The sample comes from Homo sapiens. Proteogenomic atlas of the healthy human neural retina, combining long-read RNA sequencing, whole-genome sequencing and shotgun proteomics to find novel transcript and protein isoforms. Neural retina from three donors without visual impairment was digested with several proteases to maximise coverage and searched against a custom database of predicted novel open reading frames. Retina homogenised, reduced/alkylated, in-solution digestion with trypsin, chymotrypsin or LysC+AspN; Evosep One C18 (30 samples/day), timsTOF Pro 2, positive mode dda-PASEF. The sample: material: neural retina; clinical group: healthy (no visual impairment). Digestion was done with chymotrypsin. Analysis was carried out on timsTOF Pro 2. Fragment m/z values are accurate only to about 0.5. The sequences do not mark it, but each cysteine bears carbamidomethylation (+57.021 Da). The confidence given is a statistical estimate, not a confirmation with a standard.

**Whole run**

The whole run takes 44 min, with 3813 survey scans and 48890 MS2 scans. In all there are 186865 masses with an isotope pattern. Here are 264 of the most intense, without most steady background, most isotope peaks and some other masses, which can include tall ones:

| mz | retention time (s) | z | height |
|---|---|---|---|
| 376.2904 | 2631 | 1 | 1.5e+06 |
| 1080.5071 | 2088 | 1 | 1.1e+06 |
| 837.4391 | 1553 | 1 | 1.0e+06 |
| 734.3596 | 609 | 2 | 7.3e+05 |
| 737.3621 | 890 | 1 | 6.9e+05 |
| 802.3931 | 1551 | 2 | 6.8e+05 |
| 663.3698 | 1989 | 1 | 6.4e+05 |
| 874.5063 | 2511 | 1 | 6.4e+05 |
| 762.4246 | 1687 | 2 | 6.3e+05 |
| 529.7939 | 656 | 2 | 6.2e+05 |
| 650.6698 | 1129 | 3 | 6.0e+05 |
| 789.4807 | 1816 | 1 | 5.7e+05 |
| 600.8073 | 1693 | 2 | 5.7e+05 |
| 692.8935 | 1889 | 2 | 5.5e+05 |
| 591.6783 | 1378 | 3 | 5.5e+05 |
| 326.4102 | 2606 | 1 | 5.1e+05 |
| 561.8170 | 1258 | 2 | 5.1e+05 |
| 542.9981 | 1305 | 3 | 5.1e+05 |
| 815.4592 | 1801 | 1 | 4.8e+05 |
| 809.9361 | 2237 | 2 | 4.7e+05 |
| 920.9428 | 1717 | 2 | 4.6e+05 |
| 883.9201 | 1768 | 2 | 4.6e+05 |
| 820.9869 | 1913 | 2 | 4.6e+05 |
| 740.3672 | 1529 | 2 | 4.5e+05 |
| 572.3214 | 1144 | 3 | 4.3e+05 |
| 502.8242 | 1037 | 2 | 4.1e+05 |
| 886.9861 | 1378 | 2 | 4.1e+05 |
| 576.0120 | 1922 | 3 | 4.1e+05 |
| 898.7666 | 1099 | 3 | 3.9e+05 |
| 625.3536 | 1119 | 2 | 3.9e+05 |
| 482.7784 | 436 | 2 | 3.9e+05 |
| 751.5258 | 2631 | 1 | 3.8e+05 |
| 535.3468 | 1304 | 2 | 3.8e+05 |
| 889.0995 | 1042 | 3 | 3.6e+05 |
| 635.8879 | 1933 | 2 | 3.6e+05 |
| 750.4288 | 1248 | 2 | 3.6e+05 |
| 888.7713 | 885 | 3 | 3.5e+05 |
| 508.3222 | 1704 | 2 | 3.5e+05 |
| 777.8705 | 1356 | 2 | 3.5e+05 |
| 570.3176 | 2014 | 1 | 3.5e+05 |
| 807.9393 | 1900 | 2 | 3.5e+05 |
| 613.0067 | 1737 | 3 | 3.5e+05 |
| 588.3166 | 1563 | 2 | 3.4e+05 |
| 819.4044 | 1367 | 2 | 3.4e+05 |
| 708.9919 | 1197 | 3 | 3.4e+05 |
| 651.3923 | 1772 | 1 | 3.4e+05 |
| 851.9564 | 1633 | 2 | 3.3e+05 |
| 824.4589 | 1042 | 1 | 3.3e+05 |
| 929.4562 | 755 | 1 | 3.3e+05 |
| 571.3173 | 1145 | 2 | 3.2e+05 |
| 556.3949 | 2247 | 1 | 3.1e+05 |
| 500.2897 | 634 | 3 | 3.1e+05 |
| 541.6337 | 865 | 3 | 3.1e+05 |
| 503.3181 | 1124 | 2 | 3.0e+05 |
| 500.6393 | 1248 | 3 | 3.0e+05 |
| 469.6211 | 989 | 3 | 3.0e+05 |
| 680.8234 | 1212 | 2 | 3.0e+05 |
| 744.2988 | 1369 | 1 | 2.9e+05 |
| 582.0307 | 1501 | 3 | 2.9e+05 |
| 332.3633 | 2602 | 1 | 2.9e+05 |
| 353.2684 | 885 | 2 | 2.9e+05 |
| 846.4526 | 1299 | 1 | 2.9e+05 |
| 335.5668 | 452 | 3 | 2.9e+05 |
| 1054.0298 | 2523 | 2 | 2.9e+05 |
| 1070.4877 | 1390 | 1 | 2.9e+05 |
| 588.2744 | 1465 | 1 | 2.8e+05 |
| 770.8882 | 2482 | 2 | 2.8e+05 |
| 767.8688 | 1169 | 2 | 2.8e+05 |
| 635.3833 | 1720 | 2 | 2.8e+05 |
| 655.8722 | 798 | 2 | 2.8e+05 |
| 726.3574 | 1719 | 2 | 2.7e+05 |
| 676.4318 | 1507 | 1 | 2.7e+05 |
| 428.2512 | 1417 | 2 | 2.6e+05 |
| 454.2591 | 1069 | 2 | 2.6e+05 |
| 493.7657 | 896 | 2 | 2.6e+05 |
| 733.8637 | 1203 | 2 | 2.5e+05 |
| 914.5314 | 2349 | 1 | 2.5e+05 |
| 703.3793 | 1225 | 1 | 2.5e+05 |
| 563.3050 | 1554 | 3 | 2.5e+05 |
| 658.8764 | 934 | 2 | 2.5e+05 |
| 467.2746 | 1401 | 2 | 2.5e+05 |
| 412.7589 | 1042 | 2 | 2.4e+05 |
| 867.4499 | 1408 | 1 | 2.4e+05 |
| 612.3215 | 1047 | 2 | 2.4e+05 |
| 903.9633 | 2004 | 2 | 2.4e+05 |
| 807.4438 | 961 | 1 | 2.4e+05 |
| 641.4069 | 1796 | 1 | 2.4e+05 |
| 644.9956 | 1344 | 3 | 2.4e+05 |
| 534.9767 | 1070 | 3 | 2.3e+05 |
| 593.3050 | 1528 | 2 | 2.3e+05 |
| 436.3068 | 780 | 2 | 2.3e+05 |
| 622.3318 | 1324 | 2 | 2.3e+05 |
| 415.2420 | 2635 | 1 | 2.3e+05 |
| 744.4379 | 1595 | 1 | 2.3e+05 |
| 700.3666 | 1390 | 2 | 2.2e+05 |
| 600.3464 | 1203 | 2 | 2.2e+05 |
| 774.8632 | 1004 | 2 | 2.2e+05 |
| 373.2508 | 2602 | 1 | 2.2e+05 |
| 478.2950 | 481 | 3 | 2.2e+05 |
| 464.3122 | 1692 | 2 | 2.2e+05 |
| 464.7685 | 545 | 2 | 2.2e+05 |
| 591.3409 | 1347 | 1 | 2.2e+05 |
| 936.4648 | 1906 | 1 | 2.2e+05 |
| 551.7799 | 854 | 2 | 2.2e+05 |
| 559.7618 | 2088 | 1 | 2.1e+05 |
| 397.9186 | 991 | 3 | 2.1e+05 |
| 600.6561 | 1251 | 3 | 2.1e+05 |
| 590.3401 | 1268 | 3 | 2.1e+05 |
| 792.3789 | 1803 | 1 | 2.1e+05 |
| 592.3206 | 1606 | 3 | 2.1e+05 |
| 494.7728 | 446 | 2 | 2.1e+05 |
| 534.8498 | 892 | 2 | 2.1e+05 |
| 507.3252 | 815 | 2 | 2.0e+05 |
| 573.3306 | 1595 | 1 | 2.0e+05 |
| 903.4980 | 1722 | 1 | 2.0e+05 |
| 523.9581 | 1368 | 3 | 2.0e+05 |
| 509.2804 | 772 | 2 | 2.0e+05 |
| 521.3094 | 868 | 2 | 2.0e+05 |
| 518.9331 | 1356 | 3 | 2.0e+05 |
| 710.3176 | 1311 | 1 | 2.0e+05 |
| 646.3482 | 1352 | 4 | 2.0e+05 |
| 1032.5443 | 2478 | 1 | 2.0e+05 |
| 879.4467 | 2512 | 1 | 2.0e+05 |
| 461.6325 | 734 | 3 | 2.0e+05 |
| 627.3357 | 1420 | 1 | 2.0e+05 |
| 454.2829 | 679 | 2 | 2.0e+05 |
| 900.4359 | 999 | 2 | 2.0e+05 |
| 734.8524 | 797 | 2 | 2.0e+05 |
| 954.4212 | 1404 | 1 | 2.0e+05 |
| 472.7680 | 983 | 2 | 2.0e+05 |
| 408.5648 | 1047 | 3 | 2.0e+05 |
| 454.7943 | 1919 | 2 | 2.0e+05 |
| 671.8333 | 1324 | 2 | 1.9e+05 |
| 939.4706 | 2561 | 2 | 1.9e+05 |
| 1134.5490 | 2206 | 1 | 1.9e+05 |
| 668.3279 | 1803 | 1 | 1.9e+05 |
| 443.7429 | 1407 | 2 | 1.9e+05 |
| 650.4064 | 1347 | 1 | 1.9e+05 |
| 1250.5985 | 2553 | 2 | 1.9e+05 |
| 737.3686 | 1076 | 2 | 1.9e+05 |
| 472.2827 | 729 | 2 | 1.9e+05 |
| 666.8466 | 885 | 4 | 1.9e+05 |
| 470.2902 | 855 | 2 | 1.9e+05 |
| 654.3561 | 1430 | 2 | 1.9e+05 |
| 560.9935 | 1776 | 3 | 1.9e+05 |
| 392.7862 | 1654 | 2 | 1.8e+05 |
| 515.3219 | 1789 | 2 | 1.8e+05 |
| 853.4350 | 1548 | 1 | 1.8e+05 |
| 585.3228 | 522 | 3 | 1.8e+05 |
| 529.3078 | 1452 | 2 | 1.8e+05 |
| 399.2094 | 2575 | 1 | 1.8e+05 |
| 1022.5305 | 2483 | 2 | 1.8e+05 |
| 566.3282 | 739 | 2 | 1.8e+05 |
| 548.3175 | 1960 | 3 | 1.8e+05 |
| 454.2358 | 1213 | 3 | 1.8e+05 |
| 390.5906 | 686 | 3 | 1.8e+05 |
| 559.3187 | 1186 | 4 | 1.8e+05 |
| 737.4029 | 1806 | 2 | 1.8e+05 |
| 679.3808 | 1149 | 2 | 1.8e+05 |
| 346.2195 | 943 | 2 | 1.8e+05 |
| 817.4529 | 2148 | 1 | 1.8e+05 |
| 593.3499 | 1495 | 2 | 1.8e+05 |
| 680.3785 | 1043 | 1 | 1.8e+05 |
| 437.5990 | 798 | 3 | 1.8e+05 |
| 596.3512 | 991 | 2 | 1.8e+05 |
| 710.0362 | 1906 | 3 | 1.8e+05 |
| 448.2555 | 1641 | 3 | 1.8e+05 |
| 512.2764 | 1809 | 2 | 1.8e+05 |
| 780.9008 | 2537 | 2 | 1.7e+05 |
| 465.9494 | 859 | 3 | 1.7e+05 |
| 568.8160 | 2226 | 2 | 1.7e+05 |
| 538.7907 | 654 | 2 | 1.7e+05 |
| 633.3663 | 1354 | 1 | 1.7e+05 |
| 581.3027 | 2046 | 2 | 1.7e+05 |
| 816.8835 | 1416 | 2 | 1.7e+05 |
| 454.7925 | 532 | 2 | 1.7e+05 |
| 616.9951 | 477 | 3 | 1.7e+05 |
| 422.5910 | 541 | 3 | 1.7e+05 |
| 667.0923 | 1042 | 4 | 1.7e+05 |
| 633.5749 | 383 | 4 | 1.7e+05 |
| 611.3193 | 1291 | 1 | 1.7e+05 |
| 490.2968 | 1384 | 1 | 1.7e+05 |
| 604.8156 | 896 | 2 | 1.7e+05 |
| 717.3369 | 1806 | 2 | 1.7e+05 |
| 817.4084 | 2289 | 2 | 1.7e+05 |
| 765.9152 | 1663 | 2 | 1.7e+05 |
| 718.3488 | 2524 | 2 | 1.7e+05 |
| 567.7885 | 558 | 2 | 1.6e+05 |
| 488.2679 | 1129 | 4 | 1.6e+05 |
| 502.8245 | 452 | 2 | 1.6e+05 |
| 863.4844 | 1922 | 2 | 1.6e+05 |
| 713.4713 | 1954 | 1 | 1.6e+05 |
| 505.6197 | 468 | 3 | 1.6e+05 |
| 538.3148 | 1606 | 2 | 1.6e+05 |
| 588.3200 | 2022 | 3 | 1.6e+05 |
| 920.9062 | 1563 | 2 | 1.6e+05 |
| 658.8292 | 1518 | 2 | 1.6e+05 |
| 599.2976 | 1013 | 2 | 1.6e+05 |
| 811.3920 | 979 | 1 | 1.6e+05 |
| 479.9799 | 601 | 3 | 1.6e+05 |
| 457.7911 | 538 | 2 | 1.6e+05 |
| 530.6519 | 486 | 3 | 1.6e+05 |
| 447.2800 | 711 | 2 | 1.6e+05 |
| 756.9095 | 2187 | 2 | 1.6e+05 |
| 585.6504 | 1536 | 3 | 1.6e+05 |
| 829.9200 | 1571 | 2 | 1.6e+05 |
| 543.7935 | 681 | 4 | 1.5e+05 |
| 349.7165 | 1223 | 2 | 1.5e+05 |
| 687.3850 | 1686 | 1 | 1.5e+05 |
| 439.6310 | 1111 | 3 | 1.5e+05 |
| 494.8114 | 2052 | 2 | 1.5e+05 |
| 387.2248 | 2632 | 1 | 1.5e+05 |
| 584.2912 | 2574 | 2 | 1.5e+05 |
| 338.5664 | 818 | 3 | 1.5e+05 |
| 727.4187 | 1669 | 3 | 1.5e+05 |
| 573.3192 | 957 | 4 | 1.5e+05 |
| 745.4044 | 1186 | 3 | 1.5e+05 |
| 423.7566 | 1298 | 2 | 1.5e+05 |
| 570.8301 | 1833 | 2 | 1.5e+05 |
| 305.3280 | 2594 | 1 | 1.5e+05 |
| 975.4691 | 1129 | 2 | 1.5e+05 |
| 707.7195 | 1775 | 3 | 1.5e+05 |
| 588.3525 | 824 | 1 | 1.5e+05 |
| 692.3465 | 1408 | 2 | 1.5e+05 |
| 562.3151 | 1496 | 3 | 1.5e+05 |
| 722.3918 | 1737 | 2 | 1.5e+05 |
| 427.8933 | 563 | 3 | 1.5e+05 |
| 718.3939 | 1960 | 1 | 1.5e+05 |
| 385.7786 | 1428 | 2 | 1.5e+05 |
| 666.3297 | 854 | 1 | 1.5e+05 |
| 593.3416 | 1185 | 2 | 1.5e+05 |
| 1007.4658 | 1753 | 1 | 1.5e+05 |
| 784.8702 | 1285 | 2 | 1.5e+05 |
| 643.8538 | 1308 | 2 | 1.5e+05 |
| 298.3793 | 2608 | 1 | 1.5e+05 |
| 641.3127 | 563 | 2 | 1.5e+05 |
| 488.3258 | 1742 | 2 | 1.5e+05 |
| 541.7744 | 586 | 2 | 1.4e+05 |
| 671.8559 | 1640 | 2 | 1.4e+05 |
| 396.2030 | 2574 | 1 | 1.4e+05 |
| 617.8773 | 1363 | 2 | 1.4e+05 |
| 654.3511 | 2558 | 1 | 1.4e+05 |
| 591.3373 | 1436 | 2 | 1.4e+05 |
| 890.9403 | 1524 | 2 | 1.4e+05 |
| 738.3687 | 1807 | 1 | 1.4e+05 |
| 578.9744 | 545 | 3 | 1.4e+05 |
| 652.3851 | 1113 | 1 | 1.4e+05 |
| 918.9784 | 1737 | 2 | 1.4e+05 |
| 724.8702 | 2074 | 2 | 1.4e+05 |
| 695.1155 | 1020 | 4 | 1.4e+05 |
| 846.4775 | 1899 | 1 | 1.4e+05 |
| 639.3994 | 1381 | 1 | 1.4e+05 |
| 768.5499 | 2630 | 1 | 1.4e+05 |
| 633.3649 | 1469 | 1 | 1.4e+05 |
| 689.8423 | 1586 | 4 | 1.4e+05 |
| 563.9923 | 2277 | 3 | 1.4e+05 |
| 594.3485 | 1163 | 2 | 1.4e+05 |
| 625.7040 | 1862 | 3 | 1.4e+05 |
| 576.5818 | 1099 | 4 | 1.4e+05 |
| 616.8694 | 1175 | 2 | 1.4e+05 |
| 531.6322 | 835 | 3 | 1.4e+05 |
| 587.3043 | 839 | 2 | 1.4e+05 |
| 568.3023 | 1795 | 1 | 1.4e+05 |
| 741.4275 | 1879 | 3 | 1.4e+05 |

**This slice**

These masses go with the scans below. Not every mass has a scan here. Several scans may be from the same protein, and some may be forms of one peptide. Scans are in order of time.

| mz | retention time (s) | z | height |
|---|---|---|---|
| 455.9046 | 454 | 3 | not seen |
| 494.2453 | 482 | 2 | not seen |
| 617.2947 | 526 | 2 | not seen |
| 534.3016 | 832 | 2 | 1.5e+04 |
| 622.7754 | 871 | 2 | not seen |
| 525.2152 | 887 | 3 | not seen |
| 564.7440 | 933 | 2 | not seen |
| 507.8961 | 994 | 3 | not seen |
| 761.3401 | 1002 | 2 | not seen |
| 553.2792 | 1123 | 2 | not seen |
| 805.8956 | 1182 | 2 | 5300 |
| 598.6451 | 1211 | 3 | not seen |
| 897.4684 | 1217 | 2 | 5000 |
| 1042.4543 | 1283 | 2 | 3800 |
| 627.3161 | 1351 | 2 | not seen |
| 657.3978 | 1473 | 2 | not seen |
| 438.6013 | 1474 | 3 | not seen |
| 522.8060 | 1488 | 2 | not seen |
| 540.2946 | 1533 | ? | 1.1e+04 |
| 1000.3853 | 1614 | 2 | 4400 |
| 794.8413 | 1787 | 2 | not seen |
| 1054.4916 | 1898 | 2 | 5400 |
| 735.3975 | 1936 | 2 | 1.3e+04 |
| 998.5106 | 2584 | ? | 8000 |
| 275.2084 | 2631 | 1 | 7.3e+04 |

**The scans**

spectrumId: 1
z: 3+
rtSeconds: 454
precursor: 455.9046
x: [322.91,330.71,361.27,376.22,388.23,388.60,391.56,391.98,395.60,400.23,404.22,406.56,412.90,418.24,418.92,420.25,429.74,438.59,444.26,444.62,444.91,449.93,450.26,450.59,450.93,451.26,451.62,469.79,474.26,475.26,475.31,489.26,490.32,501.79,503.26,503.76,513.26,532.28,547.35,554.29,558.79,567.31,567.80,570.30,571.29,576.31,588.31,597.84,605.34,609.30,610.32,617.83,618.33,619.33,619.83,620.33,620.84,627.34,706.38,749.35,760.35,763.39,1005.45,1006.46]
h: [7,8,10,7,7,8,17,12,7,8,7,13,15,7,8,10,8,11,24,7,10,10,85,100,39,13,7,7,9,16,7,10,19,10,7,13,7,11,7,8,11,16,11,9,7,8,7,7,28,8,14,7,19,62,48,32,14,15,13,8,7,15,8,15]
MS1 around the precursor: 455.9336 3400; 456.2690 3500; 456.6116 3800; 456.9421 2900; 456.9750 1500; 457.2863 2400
Peak assignments:
- y(3) +KTL, 361.27
- y(4) +E, 490.32
- y(5) +D, 605.34
- y(6) +T, 706.38
- y(7) +G, 763.39
- y(12)++, 619.33
- b(4), 475.26
- b(5) +G, 532.28
- b(7)++ +AG, 330.71
- b(9)++ +TD, 438.59
- b(10) +E, 1005.45
- b(10)++, 503.26
- b(12)++ +KT, 617.83
- y(5)-NH3, 588.31
- y(12)-H2O++, 610.32
- b(9)-H2O++, 429.74
- parent-H2O+++, 450.26
Top candidate: KSMKGAGTDEKTL (confidence 0.99)

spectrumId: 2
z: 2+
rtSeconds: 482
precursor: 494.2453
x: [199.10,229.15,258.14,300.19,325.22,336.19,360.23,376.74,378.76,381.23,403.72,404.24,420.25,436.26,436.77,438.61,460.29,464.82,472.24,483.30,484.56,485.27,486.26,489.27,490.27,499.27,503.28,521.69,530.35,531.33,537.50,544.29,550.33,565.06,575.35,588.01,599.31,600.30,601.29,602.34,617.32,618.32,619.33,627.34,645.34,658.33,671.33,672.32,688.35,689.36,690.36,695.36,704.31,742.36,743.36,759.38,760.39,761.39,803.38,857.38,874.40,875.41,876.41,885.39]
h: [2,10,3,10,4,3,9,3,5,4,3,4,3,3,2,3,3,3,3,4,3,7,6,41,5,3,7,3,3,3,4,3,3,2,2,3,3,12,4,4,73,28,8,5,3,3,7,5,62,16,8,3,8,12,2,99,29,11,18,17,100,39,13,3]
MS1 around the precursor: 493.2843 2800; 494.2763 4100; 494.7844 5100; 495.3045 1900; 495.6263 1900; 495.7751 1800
Peak assignments:
- y(3) +ARN, 360.23
- y(4) +E, 489.27
- y(5) +Q, 617.32
- y(6) +A, 688.35
- y(7) +A, 759.38
- y(8) +D, 874.40
- b(2) +ID, 229.15
- b(3) +A, 300.19
- b(5) +AQ, 499.27
- y(4)-NH3, 472.24
- y(5)-H2O, 599.31
- y(7)-NH3, 742.36
- y(8)-NH3, 857.38
- y(5)-NH3 or a(6), 600.30
- y(4) isotope, 490.27
- y(5) isotope, 618.32
- y(6) isotope, 689.36
- y(7)-NH3 isotope, 743.36
- y(7) isotope, 760.39
- y(8) isotope, 875.41
Top candidate: IDAAQEARN (confidence 0.99)

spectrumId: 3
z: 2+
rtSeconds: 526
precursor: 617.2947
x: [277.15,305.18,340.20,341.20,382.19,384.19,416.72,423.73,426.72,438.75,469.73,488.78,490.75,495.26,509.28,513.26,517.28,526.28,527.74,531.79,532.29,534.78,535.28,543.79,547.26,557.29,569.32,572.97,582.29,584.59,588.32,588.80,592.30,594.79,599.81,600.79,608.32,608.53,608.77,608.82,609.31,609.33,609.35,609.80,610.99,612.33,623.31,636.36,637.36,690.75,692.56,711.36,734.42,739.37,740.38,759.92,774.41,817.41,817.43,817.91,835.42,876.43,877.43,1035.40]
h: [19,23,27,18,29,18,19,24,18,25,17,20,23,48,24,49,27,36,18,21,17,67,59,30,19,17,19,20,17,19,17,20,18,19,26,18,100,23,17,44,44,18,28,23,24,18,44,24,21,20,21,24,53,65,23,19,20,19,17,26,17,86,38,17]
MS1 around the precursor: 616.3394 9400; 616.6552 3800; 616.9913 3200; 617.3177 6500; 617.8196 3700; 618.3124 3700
Peak assignments:
- y(3) +SEF, 382.19
- y(6) +QKT, 739.37
- y(7) +H, 876.43
- y(7)++, 438.75
- y(9)++ +SV, 531.79
- y(10)++ +N, 588.80
- b(5), 495.26
- b(6) +Q, 623.31
- b(10)++, 534.78
- y(2)-H2O, 277.15
- b(4)-H2O, 340.20
- b(7)-NH3, 734.42
- b(8)-NH3, 835.42
- parent-H2O++, 608.32
- y(6) isotope, 740.38
- y(7) isotope, 877.43
Top candidate: GNSVHQKTSEF (confidence 0.99)

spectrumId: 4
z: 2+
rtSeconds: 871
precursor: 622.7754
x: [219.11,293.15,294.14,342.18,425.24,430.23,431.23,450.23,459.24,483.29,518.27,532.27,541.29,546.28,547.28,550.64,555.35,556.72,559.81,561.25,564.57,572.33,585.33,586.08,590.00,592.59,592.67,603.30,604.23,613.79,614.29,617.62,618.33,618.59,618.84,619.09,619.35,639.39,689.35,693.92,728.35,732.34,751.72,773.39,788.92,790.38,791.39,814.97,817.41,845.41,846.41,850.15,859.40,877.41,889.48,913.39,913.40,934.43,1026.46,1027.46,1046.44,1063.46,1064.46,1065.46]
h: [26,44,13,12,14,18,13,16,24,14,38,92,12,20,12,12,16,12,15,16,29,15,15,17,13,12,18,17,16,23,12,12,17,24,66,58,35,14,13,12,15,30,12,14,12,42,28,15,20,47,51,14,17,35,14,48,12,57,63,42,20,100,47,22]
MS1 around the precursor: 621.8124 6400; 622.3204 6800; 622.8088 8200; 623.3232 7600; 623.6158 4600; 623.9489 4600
Peak assignments:
- y(8), 913.39
- y(9) +I, 1026.46
- b(2) +SM, 219.11
- b(6), 689.35
- b(7) +T, 790.38
- b(8) +S, 877.41
- b(9) +G, 934.43
- b(10) +E, 1063.46
- b(10)++, 532.27
- y(2)-H2O, 293.15
- b(7)-NH3, 773.39
- b(8)-H2O, 859.40
- b(10)-NH3, 1046.44
- a(5), 546.28
- parent-H2O++, 613.79
- b(7) isotope, 791.39
- y(9) isotope, 1027.46
- b(10) isotope, 1064.46
Top candidate: SMIKNDTSGEY (confidence 0.99)

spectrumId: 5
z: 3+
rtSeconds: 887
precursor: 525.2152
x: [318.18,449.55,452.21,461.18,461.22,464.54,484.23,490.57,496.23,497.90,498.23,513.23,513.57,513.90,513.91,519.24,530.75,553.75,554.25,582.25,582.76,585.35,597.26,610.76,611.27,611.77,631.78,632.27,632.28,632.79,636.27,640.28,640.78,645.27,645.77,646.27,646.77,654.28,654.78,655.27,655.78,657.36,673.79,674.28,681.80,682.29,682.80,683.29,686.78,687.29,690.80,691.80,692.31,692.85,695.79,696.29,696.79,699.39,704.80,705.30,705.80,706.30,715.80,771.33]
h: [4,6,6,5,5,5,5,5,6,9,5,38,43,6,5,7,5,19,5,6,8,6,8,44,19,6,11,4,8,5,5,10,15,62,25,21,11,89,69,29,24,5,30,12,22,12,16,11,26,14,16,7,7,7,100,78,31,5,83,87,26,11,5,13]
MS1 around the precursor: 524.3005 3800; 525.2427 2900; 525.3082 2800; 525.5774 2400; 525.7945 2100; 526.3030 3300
Peak assignments:
- y(7), 640.28
- b(7), 771.33
- b(10)++ +YGD, 553.75
- b(11)++ +G, 582.25
- b(12)++ +G, 610.76
- b(13)++ +S, 654.28
- b(14)++ +T, 704.80
Top candidate: SGMSDHRYGDGGSTF (confidence 0.99)

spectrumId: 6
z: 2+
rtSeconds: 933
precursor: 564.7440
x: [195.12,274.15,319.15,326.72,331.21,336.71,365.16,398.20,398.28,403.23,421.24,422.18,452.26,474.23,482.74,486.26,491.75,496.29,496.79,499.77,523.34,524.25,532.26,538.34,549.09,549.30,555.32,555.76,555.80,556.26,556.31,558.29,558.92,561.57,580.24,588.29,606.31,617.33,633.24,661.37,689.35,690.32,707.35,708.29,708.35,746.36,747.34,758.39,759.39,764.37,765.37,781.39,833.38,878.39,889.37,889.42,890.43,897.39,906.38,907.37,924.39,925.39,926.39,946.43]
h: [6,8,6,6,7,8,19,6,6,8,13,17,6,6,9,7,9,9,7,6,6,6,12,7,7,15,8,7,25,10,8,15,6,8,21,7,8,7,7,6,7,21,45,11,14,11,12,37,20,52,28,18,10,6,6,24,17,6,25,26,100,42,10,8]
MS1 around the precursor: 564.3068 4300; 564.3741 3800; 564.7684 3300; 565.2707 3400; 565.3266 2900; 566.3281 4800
Peak assignments:
- y(2) +CW, 365.16
- y(3) +G, 422.18
- y(4) +T, 523.34
- y(5) +G, 580.24
- y(6) +Q, 708.29
- b(3) +KYE, 421.24
- b(4) +Q, 549.30
- b(5) +G, 606.31
- b(6) +T, 707.35
- b(7) +G, 764.37
- b(8) +C, 924.39
- b(2)-H2O, 274.15
- b(3)-H2O, 403.23
- b(4)-NH3, 532.26
- b(5)-H2O, 588.29
- b(6)-H2O, 689.35
- b(7)-H2O, 746.36
- b(7)-NH3, 747.34
- b(8)-H2O, 906.38
- b(8)-NH3, 907.37
- b(6)-NH3 or y(6)-H2O, 690.32
- parent-H2O++, 555.80
- b(7) isotope, 765.37
- b(8) isotope, 925.39
Top candidate: KYEQGTGCW (confidence 0.99)

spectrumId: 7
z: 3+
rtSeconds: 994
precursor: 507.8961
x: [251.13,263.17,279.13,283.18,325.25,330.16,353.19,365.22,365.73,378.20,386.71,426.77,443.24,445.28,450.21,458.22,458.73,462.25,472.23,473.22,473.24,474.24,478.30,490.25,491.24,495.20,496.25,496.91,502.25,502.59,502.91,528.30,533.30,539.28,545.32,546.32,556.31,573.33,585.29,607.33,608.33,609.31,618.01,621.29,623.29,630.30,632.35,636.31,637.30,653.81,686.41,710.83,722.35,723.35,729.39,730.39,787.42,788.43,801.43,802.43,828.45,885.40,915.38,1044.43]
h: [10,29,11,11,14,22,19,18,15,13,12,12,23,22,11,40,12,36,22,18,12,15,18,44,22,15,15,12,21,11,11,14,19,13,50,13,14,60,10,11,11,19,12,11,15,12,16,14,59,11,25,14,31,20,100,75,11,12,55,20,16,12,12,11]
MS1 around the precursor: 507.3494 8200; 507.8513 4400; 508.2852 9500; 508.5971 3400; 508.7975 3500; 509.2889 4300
Peak assignments:
- y(2) +PF, 263.17
- y(4) +SK, 478.30
- y(5) +E, 607.33
- y(6) +D, 722.35
- y(7) +Y, 885.40
- y(7)++, 443.24
- y(9)++ +HF, 585.29
- y(10)++ +H, 653.81
- y(11)++ +N, 710.83
- b(3) +TNH, 353.19
- b(4) +H, 490.25
- b(5) +F, 637.30
- b(7) +YD, 915.38
- b(7)++, 458.22
- b(8) +E, 1044.43
- b(10)++ +SK, 630.30
- b(4)-H2O, 472.23
- a(3), 325.25
- a(4), 462.25
- a(5), 609.31
- parent-H2O+++, 502.25
Top candidate: TNHHFYDESKPF (confidence 0.99)

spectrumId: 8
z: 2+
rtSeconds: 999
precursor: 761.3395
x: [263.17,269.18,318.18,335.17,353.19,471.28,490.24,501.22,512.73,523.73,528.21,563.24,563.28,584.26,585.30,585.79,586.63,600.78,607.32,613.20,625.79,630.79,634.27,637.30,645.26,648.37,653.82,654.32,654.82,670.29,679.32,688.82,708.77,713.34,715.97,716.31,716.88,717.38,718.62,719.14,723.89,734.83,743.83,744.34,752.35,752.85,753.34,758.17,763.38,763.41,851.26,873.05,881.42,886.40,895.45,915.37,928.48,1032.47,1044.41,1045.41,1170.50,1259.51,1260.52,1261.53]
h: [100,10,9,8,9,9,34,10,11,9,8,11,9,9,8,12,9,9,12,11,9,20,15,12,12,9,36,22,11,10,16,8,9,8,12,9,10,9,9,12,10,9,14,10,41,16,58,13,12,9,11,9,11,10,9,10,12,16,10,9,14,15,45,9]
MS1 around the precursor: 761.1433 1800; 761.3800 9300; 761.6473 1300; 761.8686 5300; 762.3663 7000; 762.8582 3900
The same neutral mass as scan 7, in a different charge state and at about the same time. Recurring here: scan 7's b(3), b(4), b(5), b(7), b(8), y(2), y(5) and y(10)++.
Peak assignments:
- y(2) +PF, 263.17
- y(5) +ESK, 607.32
- y(8) +FYD, 1032.47
- y(10)++ +HH, 653.82
- b(3) +TNH, 353.19
- b(4) +H, 490.24
- b(5) +F, 637.30
- b(7) +YD, 915.37
- b(8) +E, 1044.41
- b(10) +SK, 1259.51
- b(3)-H2O, 335.17
- parent-H2O++, 752.35
Top candidate: TNHHFYDESKPF (confidence 0.99)

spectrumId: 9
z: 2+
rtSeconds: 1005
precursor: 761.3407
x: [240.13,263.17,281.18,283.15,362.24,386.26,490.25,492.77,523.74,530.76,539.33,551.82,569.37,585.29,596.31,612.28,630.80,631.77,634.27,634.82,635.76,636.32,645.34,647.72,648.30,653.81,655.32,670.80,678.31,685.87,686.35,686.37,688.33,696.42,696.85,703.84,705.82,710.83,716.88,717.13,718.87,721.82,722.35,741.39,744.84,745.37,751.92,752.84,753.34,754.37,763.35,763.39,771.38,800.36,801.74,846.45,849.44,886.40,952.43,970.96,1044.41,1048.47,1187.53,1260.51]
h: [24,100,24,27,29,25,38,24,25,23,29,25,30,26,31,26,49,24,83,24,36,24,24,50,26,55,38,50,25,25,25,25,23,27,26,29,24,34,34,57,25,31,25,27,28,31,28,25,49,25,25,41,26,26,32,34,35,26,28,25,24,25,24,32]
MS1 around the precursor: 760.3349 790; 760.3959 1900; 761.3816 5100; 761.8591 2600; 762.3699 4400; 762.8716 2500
The same neutral mass as scan 7, at another charge and at about the same time. The peaks in common include that scan's b(4), b(8), y(2), y(6), y(9)++, y(10)++ and y(11)++.
Peak assignments:
- y(2) +PF, 263.17
- y(6), 722.35
- y(9)++ +HFY, 585.29
- y(10)++ +H, 653.81
- y(11)++ +N, 710.83
- b(4), 490.25
- b(6) +FY, 800.36
- b(8) +DE, 1044.41
Top candidate: TNHHFYDESKPF (confidence 0.99)

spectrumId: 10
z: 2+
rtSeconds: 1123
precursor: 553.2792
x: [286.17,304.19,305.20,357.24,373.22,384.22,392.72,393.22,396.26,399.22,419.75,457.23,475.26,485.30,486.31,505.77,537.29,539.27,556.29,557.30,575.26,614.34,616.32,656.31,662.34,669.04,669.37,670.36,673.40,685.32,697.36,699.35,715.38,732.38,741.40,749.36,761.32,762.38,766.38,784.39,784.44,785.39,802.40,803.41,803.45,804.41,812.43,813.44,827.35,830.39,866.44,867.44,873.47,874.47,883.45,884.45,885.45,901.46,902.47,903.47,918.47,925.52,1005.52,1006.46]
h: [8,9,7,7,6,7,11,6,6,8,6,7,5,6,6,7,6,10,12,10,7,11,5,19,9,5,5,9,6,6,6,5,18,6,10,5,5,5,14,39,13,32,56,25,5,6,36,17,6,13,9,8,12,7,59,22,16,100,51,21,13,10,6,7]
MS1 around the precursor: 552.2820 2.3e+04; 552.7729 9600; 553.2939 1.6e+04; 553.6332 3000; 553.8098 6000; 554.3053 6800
Peak assignments:
- y(2) +VW, 304.19
- y(6), 749.36
- y(8) +KE, 1006.46
- b(3) +VKE, 357.24
- b(4) +Q, 485.30
- b(5) +E, 614.34
- b(6) +T, 715.38
- b(7) +S, 802.40
- b(8) +V, 901.46
- y(2)-H2O, 286.17
- y(3)-H2O, 373.22
- y(6)-NH3, 732.38
- b(6)-H2O, 697.36
- b(7)-H2O, 784.39
- b(8)-H2O, 883.45
- a(8), 873.47
- b(7) isotope, 803.41
- b(8) isotope, 902.47
Top candidate: VKEQETSVW (confidence 0.99)

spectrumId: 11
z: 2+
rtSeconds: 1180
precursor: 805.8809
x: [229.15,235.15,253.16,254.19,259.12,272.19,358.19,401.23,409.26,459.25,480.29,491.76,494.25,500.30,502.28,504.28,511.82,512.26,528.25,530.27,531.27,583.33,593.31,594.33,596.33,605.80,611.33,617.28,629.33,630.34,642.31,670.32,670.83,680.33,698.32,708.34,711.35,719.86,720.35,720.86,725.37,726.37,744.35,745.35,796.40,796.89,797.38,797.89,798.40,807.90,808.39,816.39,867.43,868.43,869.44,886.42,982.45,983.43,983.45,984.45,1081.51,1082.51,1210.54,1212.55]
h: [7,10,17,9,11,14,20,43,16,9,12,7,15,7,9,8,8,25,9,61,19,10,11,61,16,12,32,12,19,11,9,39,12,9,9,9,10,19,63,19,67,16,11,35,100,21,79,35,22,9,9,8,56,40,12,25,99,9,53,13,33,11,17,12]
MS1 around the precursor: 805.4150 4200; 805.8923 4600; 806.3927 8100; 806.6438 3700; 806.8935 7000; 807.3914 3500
Peak assignments:
- y(2) +PH, 253.16
- y(3) +R, 409.26
- y(4) +A, 480.29
- y(5) +N, 594.33
- y(6) +M, 725.37
- y(7) +A, 796.40
- y(8) +A, 867.43
- y(9) +D, 982.45
- y(9)++, 491.76
- y(10) +V, 1081.51
- y(11) +E, 1210.54
- y(11)++, 605.80
- y(12)++ +E, 670.32
- b(3) +ATV, 272.19
- b(4) +E, 401.23
- b(5) +E, 530.27
- b(6) +V, 629.33
- b(7) +D, 744.35
- b(9) +AA, 886.42
- y(2)-H2O, 235.15
- y(6)-NH3, 708.34
- b(5)-H2O, 512.26
- b(6)-H2O, 611.33
- a(5), 502.28
- parent-H2O++, 796.89
- b(5) isotope, 531.27
- y(8) isotope, 868.43
- y(9) isotope, 983.43
- y(10) isotope, 1082.51
Top candidate: ATVEEVDAAMNARPH (confidence 0.99)

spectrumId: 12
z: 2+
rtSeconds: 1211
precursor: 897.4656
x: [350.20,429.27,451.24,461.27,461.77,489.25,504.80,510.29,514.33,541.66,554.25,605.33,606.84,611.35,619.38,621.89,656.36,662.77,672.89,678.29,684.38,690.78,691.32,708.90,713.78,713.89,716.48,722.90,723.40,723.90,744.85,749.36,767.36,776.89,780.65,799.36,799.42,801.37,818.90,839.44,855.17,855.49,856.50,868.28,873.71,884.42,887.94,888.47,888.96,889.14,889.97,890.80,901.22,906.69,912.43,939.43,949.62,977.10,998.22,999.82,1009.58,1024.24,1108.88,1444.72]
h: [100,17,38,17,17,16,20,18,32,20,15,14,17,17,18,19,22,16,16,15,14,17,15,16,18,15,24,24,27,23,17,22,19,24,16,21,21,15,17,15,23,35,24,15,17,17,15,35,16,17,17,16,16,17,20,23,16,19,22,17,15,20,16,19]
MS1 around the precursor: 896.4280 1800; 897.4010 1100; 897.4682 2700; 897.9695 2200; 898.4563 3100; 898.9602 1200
Peak assignments:
- y(3) +PSF, 350.20
- y(4) +T, 451.24
- y(7) +TQS, 767.36
- y(9) +TA, 939.43
- b(5), 514.33
- b(8) +IEV, 855.49
- b(14), 1444.72
- y(7)-H2O, 749.36
- b(10)-H2O, 1009.58
- parent-H2O++, 888.47
- b(8) isotope, 856.50
Top candidate: AGKKEIEVTATQSTPSF (confidence 0.90)

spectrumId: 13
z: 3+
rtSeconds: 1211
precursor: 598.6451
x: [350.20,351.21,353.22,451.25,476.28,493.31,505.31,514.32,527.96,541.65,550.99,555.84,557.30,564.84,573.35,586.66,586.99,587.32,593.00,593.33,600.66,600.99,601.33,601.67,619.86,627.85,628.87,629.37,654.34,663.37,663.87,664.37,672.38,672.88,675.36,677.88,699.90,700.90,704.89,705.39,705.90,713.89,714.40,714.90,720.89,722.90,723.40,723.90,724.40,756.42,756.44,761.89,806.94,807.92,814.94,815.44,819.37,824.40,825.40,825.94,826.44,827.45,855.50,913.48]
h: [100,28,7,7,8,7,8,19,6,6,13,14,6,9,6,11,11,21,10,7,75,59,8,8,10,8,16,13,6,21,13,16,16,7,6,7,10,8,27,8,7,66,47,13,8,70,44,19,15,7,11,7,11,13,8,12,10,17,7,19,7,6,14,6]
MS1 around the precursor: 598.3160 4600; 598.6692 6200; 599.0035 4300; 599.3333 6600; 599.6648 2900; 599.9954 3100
The same neutral mass as scan 12, at another charge and at about the same time. Recurring here: scan 12's b(8), y(3) and y(4).
Peak assignments:
- y(3) +PSF, 350.20
- y(4) +T, 451.25
- b(7), 756.44
- b(8) +V, 855.50
- b(11)++ +TAT, 564.84
- b(12)++ +Q, 628.87
- b(13)++ +S, 672.38
- b(14)++ +T, 722.90
- b(16)++ +PS, 814.94
- b(14)-H2O++, 713.89
- b(5) or b(10)++, 514.32
- parent-H2O+++, 593.00
- y(3) isotope, 351.21
Top candidate: AGKKEIEVTATQSTPSF (confidence 0.99)

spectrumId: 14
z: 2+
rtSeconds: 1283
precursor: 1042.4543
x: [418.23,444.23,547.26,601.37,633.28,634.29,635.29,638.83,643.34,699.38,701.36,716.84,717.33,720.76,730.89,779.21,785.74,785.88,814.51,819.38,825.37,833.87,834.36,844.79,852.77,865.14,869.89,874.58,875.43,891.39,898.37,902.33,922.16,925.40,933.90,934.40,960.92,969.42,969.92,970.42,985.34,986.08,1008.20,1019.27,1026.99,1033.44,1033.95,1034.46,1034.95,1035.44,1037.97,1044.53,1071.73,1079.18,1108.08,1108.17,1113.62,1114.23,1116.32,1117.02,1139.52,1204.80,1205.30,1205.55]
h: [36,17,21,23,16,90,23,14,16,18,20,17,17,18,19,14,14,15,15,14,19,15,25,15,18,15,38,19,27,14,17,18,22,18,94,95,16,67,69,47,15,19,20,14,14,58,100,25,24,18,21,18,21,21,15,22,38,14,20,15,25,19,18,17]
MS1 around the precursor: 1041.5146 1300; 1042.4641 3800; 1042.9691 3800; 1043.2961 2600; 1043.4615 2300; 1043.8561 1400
Peak assignments:
- y(4), 418.23
- y(5) +E, 547.26
- y(6) +S, 634.29
- y(9) +GAL, 875.43
- b(18)++, 934.40
- b(19)++ or y(19)-H2O++, 969.42
- parent-H2O++, 1033.95
- y(6) isotope, 635.29
Top candidate: QTHPELDTDGDGALSEAEAQ (confidence 0.90)

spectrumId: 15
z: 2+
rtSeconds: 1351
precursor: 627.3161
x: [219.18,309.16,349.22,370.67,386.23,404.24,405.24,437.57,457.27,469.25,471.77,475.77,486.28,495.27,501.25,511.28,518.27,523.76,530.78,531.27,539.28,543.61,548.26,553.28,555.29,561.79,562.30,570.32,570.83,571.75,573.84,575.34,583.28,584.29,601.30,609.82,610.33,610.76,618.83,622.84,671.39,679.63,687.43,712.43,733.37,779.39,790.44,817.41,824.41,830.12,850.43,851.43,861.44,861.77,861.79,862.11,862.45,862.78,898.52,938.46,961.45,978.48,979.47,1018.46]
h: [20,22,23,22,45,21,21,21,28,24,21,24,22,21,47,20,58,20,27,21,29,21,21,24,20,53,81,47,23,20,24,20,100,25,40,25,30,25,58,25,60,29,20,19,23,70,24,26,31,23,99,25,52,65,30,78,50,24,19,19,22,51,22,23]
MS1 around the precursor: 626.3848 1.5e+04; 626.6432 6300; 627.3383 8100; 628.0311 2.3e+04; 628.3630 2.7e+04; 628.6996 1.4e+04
Peak assignments:
- y(2) +SL, 219.18
- y(4) +QG, 404.24
- y(7) +PVA, 671.39
- y(11)++, 570.32
- b(5), 583.28
- b(7) +PV, 779.39
- b(8) +A, 850.43
- b(9) +Q, 978.48
- b(10)++ +G, 518.27
- y(5)-H2O, 457.27
- y(8)-H2O, 790.44
- y(9)-NH3, 938.46
- b(9)-NH3, 961.45
- b(10)-NH3, 1018.46
- a(5), 555.29
- b(5) isotope, 584.29
- b(8) isotope, 851.43
- b(9) isotope, 979.47
Top candidate: NPSFHPVAQGSL (confidence 0.99)

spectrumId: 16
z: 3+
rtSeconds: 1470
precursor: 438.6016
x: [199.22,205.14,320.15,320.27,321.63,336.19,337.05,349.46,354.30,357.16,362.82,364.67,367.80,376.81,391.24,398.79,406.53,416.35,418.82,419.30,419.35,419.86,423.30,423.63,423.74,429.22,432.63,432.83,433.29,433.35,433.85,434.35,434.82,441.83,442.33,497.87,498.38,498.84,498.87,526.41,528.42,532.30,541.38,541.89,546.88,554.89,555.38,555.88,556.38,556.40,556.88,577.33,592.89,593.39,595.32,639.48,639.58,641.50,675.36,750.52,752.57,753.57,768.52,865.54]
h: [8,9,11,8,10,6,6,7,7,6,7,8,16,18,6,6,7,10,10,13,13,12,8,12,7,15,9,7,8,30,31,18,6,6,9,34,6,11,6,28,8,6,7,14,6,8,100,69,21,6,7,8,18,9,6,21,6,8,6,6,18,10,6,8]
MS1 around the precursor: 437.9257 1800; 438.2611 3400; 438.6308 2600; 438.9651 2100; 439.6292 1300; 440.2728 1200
Peak assignments:
- y(1) +W, 205.14
- y(2) +D, 320.15
- y(5) +LIE, 675.36
- b(4), 526.41
- b(5) +I, 639.48
- b(6) +L, 752.57
- b(6)++, 376.81
- b(7) +I, 865.54
- b(7)++, 433.35
- b(8)++ +E, 497.87
- b(9)++ +D, 555.38
- b(6)-H2O++, 367.80
- b(6) isotope, 753.57
Top candidate: RLKKILIEDW (confidence 0.99)

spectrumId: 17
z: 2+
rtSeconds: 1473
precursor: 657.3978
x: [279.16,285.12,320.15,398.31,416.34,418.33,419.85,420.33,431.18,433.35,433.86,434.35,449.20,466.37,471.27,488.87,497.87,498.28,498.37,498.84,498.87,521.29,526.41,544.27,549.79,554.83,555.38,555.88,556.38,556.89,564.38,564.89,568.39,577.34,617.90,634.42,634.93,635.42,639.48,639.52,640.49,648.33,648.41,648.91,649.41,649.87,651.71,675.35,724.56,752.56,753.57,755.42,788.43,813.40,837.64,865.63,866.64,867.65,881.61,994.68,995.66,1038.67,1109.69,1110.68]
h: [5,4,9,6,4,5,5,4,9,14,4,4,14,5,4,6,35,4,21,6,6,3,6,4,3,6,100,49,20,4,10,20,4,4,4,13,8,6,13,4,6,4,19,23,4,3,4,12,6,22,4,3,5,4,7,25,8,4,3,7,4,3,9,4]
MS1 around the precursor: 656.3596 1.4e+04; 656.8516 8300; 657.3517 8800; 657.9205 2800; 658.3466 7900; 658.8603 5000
The same neutral mass as scan 16, in a different charge state and at about the same time. The peaks in common include that scan's b(5), b(6), b(7), b(7)++, b(8)++, b(9)++, y(2) and y(5).
Peak assignments:
- y(2) +DW, 320.15
- y(3) +E, 449.20
- y(5) +LI, 675.35
- y(6) +I, 788.43
- b(3) +RLK, 398.31
- b(4) +K, 526.41
- b(5) +I, 639.48
- b(6) +L, 752.56
- b(7) +I, 865.63
- b(7)++, 433.35
- b(8) +E, 994.68
- b(8)++, 497.87
- b(9) +D, 1109.69
- b(9)++, 555.38
- y(3)-H2O, 431.18
- y(4)-H2O, 544.27
- a(4), 498.37
- a(6), 724.56
- a(7), 837.64
- parent-H2O++, 648.41
- b(6) isotope, 753.57
- b(7) isotope, 866.64
- b(8) isotope, 995.66
- b(9) isotope, 1110.68
Top candidate: RLKKILIEDW (confidence 0.99)

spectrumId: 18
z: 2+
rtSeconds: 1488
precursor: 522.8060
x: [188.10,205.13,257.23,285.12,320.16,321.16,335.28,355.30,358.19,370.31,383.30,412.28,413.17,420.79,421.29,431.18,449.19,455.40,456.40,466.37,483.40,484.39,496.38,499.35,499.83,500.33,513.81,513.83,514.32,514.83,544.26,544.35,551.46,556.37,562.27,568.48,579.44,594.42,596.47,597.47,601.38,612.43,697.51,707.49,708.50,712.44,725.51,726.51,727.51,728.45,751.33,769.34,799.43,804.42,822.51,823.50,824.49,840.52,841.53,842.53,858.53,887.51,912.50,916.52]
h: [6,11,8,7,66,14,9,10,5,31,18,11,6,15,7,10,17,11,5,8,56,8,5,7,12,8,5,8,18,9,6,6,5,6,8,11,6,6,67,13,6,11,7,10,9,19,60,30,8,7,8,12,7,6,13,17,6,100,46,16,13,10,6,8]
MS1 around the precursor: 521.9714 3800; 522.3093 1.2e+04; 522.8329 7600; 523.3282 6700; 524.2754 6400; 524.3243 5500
Against scan 17, this peptide measures about 269.18 Da lighter. Shared peaks include that scan's y(2) and y(3). Shifted by that mass: that scan's b(4) to 257.23 (b(2) here), b(5) to 370.31 (b(3) here), b(6) to 483.40 (b(4) here), b(7) to 596.47 (b(5) here), b(8) to 725.51 (b(6) here).
Peak assignments:
- y(1) +W, 205.13
- y(2) +D, 320.16
- y(3) +E, 449.19
- y(4) +I, 562.27
- y(7) +KIL, 916.52
- b(2) +KK, 257.23
- b(3) +I, 370.31
- b(4) +L, 483.40
- b(5) +I, 596.47
- b(6) +E, 725.51
- b(7) +D, 840.52
- b(7)++, 420.79
- y(1)-NH3, 188.10
- y(3)-H2O, 431.18
- y(4)-H2O, 544.35
- b(4)-NH3, 466.37
- b(5)-NH3, 579.44
- b(6)-H2O, 707.49
- b(7)-H2O, 822.51
- b(7)-NH3, 823.50
- a(4), 455.40
- a(5), 568.48
- a(6), 697.51
- parent-H2O++, 513.83
- b(4) isotope, 484.39
- b(5) isotope, 597.47
- b(6) isotope, 726.51
- b(7)-NH3 isotope, 824.49
- b(7) isotope, 841.53
Top candidate: KKILIEDW (confidence 0.99)

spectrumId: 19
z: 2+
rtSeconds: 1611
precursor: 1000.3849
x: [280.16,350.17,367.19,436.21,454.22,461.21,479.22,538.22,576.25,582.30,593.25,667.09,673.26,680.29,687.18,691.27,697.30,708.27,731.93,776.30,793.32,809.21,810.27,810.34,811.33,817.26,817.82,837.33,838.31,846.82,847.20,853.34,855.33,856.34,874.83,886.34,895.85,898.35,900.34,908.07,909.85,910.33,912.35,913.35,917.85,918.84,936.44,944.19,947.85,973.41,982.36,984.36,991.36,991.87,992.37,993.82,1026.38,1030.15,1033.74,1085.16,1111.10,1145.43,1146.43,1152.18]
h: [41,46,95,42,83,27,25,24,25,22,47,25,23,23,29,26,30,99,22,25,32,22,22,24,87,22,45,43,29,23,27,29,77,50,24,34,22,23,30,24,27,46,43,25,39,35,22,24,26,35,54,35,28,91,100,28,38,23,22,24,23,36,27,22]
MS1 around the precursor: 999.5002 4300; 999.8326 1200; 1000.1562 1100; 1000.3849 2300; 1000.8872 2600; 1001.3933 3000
Peak assignments:
- y(2) +NF, 280.16
- y(3) +S, 367.19
- y(4) +S, 454.22
- y(5) +Q, 582.30
- y(6) +N[Deamidated], 697.30
- y(7) +N, 811.33
- y(10) +GNY, 1145.43
- b(6), 479.22
- b(7) +N, 593.25
- b(8) +D, 708.27
- b(9) +F, 855.33
- b(10) +G, 912.35
- b(11) +N, 1026.38
- b(6)-H2O, 461.21
- b(7)-NH3, 576.25
- b(8)-NH3, 691.27
- b(9)-H2O, 837.33
- a(8) or y(6)-NH3, 680.29
- parent-H2O++, 991.36
- b(9) isotope, 856.34
- b(10) isotope, 913.35
- y(10) isotope, 1146.43
Top candidate: GGGGSYNDFGNYNN[Deamidated]QSSNF (confidence 0.80) or GGGGSYNDFGNYN[Deamidated]NQSSNF (confidence 0.05)

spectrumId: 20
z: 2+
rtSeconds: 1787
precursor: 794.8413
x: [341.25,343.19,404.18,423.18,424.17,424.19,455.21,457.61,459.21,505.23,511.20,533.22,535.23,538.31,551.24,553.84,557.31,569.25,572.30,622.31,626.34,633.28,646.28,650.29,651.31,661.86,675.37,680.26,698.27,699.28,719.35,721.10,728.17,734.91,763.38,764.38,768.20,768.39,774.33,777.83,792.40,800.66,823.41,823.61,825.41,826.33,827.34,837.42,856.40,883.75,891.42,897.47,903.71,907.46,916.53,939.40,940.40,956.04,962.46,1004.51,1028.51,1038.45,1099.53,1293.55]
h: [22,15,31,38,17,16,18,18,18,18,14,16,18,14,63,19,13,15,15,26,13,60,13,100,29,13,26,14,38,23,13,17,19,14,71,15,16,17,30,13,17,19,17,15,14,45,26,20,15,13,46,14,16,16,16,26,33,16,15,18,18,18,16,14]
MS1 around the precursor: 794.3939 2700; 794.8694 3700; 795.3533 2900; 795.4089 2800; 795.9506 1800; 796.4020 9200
Peak assignments:
- y(4), 455.21
- y(5) +N, 569.25
- y(6) +E, 698.27
- y(7) +Q, 826.33
- y(8) +L, 939.40
- y(9) +V, 1038.45
- b(4), 423.18
- b(5) +Q, 551.24
- b(6) +V, 650.29
- b(7) +L, 763.38
- b(8) +Q, 891.42
- y(6)-H2O, 680.26
- b(5)-H2O, 533.22
- b(6)-NH3, 633.28
- a(6), 622.31
- b(6) isotope, 651.31
- b(7) isotope, 764.38
- y(7) isotope, 827.34
Top candidate: SGYDQVLQENSSDF (confidence 0.99)

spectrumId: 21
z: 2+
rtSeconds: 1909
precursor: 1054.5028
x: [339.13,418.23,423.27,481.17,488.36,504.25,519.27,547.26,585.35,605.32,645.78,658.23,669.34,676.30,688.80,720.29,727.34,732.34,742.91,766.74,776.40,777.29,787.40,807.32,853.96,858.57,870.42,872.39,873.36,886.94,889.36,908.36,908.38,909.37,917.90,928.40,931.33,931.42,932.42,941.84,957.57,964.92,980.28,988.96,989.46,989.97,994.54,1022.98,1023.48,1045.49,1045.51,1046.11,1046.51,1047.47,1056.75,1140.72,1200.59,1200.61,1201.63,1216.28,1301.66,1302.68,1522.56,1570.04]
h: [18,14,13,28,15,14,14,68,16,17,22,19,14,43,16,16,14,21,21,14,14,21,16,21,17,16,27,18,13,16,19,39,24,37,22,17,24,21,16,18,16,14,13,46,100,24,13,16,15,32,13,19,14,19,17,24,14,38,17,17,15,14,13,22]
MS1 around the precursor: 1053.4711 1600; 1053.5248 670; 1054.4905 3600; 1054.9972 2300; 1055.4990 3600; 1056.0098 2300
Peak assignments:
- y(11), 1200.61
- y(12) +T, 1301.66
- b(6), 547.26
- b(7) +E, 676.30
- b(8) +M, 807.32
- b(9) +T, 908.36
- b(15), 1522.56
- b(19)++, 989.46
- b(7)-H2O, 658.23
- a(6), 519.27
- parent-H2O++, 1045.49
- y(11) isotope, 1201.63
- y(12) isotope, 1302.68
Top candidate: SSDSGIEMTPAESTEVNKIL (confidence 0.90)

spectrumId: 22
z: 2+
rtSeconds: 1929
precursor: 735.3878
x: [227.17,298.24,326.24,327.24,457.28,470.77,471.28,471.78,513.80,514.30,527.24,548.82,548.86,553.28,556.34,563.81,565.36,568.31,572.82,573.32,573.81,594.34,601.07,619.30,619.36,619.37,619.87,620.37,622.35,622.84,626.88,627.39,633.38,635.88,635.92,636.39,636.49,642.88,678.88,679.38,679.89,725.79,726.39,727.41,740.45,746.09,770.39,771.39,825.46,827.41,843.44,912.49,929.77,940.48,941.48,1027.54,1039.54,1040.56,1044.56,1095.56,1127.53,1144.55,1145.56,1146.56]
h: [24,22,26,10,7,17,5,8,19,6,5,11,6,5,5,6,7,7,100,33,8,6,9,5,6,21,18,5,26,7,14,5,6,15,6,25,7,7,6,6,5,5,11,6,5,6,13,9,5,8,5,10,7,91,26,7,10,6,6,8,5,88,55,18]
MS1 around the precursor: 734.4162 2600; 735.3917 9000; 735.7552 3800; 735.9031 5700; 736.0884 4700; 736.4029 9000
Peak assignments:
- y(5), 619.30
- y(10), 1144.55
- y(10)++, 572.82
- y(11)++ +V, 622.35
- y(12)++ +L, 678.88
- b(2) +[Acetyl]-AL, 227.17
- b(3) +V, 326.24
- b(6) +PGR, 636.39
- b(10), 1095.56
- y(10)-NH3, 1127.53
- a(3), 298.24
- parent-H2O++, 726.39
- y(10) isotope, 1145.56
Top candidate: [Acetyl]-ALVPGRSKEDGLW (confidence 0.99)

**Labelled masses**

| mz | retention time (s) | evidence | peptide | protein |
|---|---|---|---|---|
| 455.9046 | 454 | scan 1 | KSMKGAGTDEKTL | ANXA6 |
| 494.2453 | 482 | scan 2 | IDAAQEARN | PRKCSH |
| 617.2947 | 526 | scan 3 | GNSVHQKTSEF | MAP4 |
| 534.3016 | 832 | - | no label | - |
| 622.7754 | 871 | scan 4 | SMIKNDTSGEY | ANXA6 |
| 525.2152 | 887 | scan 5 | SGMSDHRYGDGGSTF | HNRNPH1 |
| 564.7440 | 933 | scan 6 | KYEQGTGCW | PRKCSH |
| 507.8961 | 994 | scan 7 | TNHHFYDESKPF | PRKCSH |
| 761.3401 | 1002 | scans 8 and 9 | TNHHFYDESKPF | PRKCSH |
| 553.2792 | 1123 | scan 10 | VKEQETSVW | MAP4 |
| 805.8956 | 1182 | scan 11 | ATVEEVDAAMNARPH | HNRNPA1 (or a close relative) |
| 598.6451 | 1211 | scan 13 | AGKKEIEVTATQSTPSF | MAP4 |
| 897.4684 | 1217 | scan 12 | AGKKEIEVTATQSTPSF | MAP4 |
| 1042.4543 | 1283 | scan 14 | QTHPELDTDGDGALSEAEAQ | PRKCSH |
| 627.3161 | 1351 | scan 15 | NPSFHPVAQGSL | MAP4 |
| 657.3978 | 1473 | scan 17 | RLKKILIEDW | PRKCSH |
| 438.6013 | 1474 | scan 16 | RLKKILIEDW | PRKCSH |
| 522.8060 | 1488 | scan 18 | KKILIEDW | PRKCSH |
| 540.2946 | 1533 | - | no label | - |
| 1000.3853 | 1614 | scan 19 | GGGGSYNDFGNYNN[Deamidated]QSSNF (uncertain) | HNRNPA1 (or a close relative) |
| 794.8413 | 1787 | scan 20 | SGYDQVLQENSSDF | HNRNPH1 |
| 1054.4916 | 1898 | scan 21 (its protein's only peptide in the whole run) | SSDSGIEMTPAESTEVNKIL | RTN1 (rests on one peptide) |
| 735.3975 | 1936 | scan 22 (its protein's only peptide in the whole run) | [Acetyl]-ALVPGRSKEDGLW | LBHD1 (rests on one peptide) |
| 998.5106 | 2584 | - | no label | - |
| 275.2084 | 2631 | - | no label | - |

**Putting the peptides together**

- Scans 1 and 4: 2 peptides of Annexin A6 (ANXA6, P08133). These scans cover residues 303-313 and 610-622 of its 673 residues.
- Scans 2, 6, 7, 8, 9, 14, 16, 17 and 18: 6 peptides of Glucosidase 2 subunit beta (PRKCSH, P14314). These scans cover residues 26-37, 139-148, 235-254, 367-375 and 464-472 of its 528 residues.
- Scans 3, 10, 12, 13 and 15: 4 peptides of Isoform 3 of Microtubule-associated protein 4 (MAP4, P27816-3). These scans cover residues 119-129, 176-196 and 465-481 of its 539 residues.
- Scans 5 and 20: 2 peptides of Heterogeneous nuclear ribonucleoprotein H (HNRNPH1, P31943). These scans cover residues 269-283 and 431-444 of its 449 residues.
- Scans 11 and 19: 2 peptides of Heterogeneous nuclear ribonucleoprotein A1 (HNRNPA1, P09651). These scans cover residues 63-77 and 307-325 of its 372 residues. Each could also come from a close relative.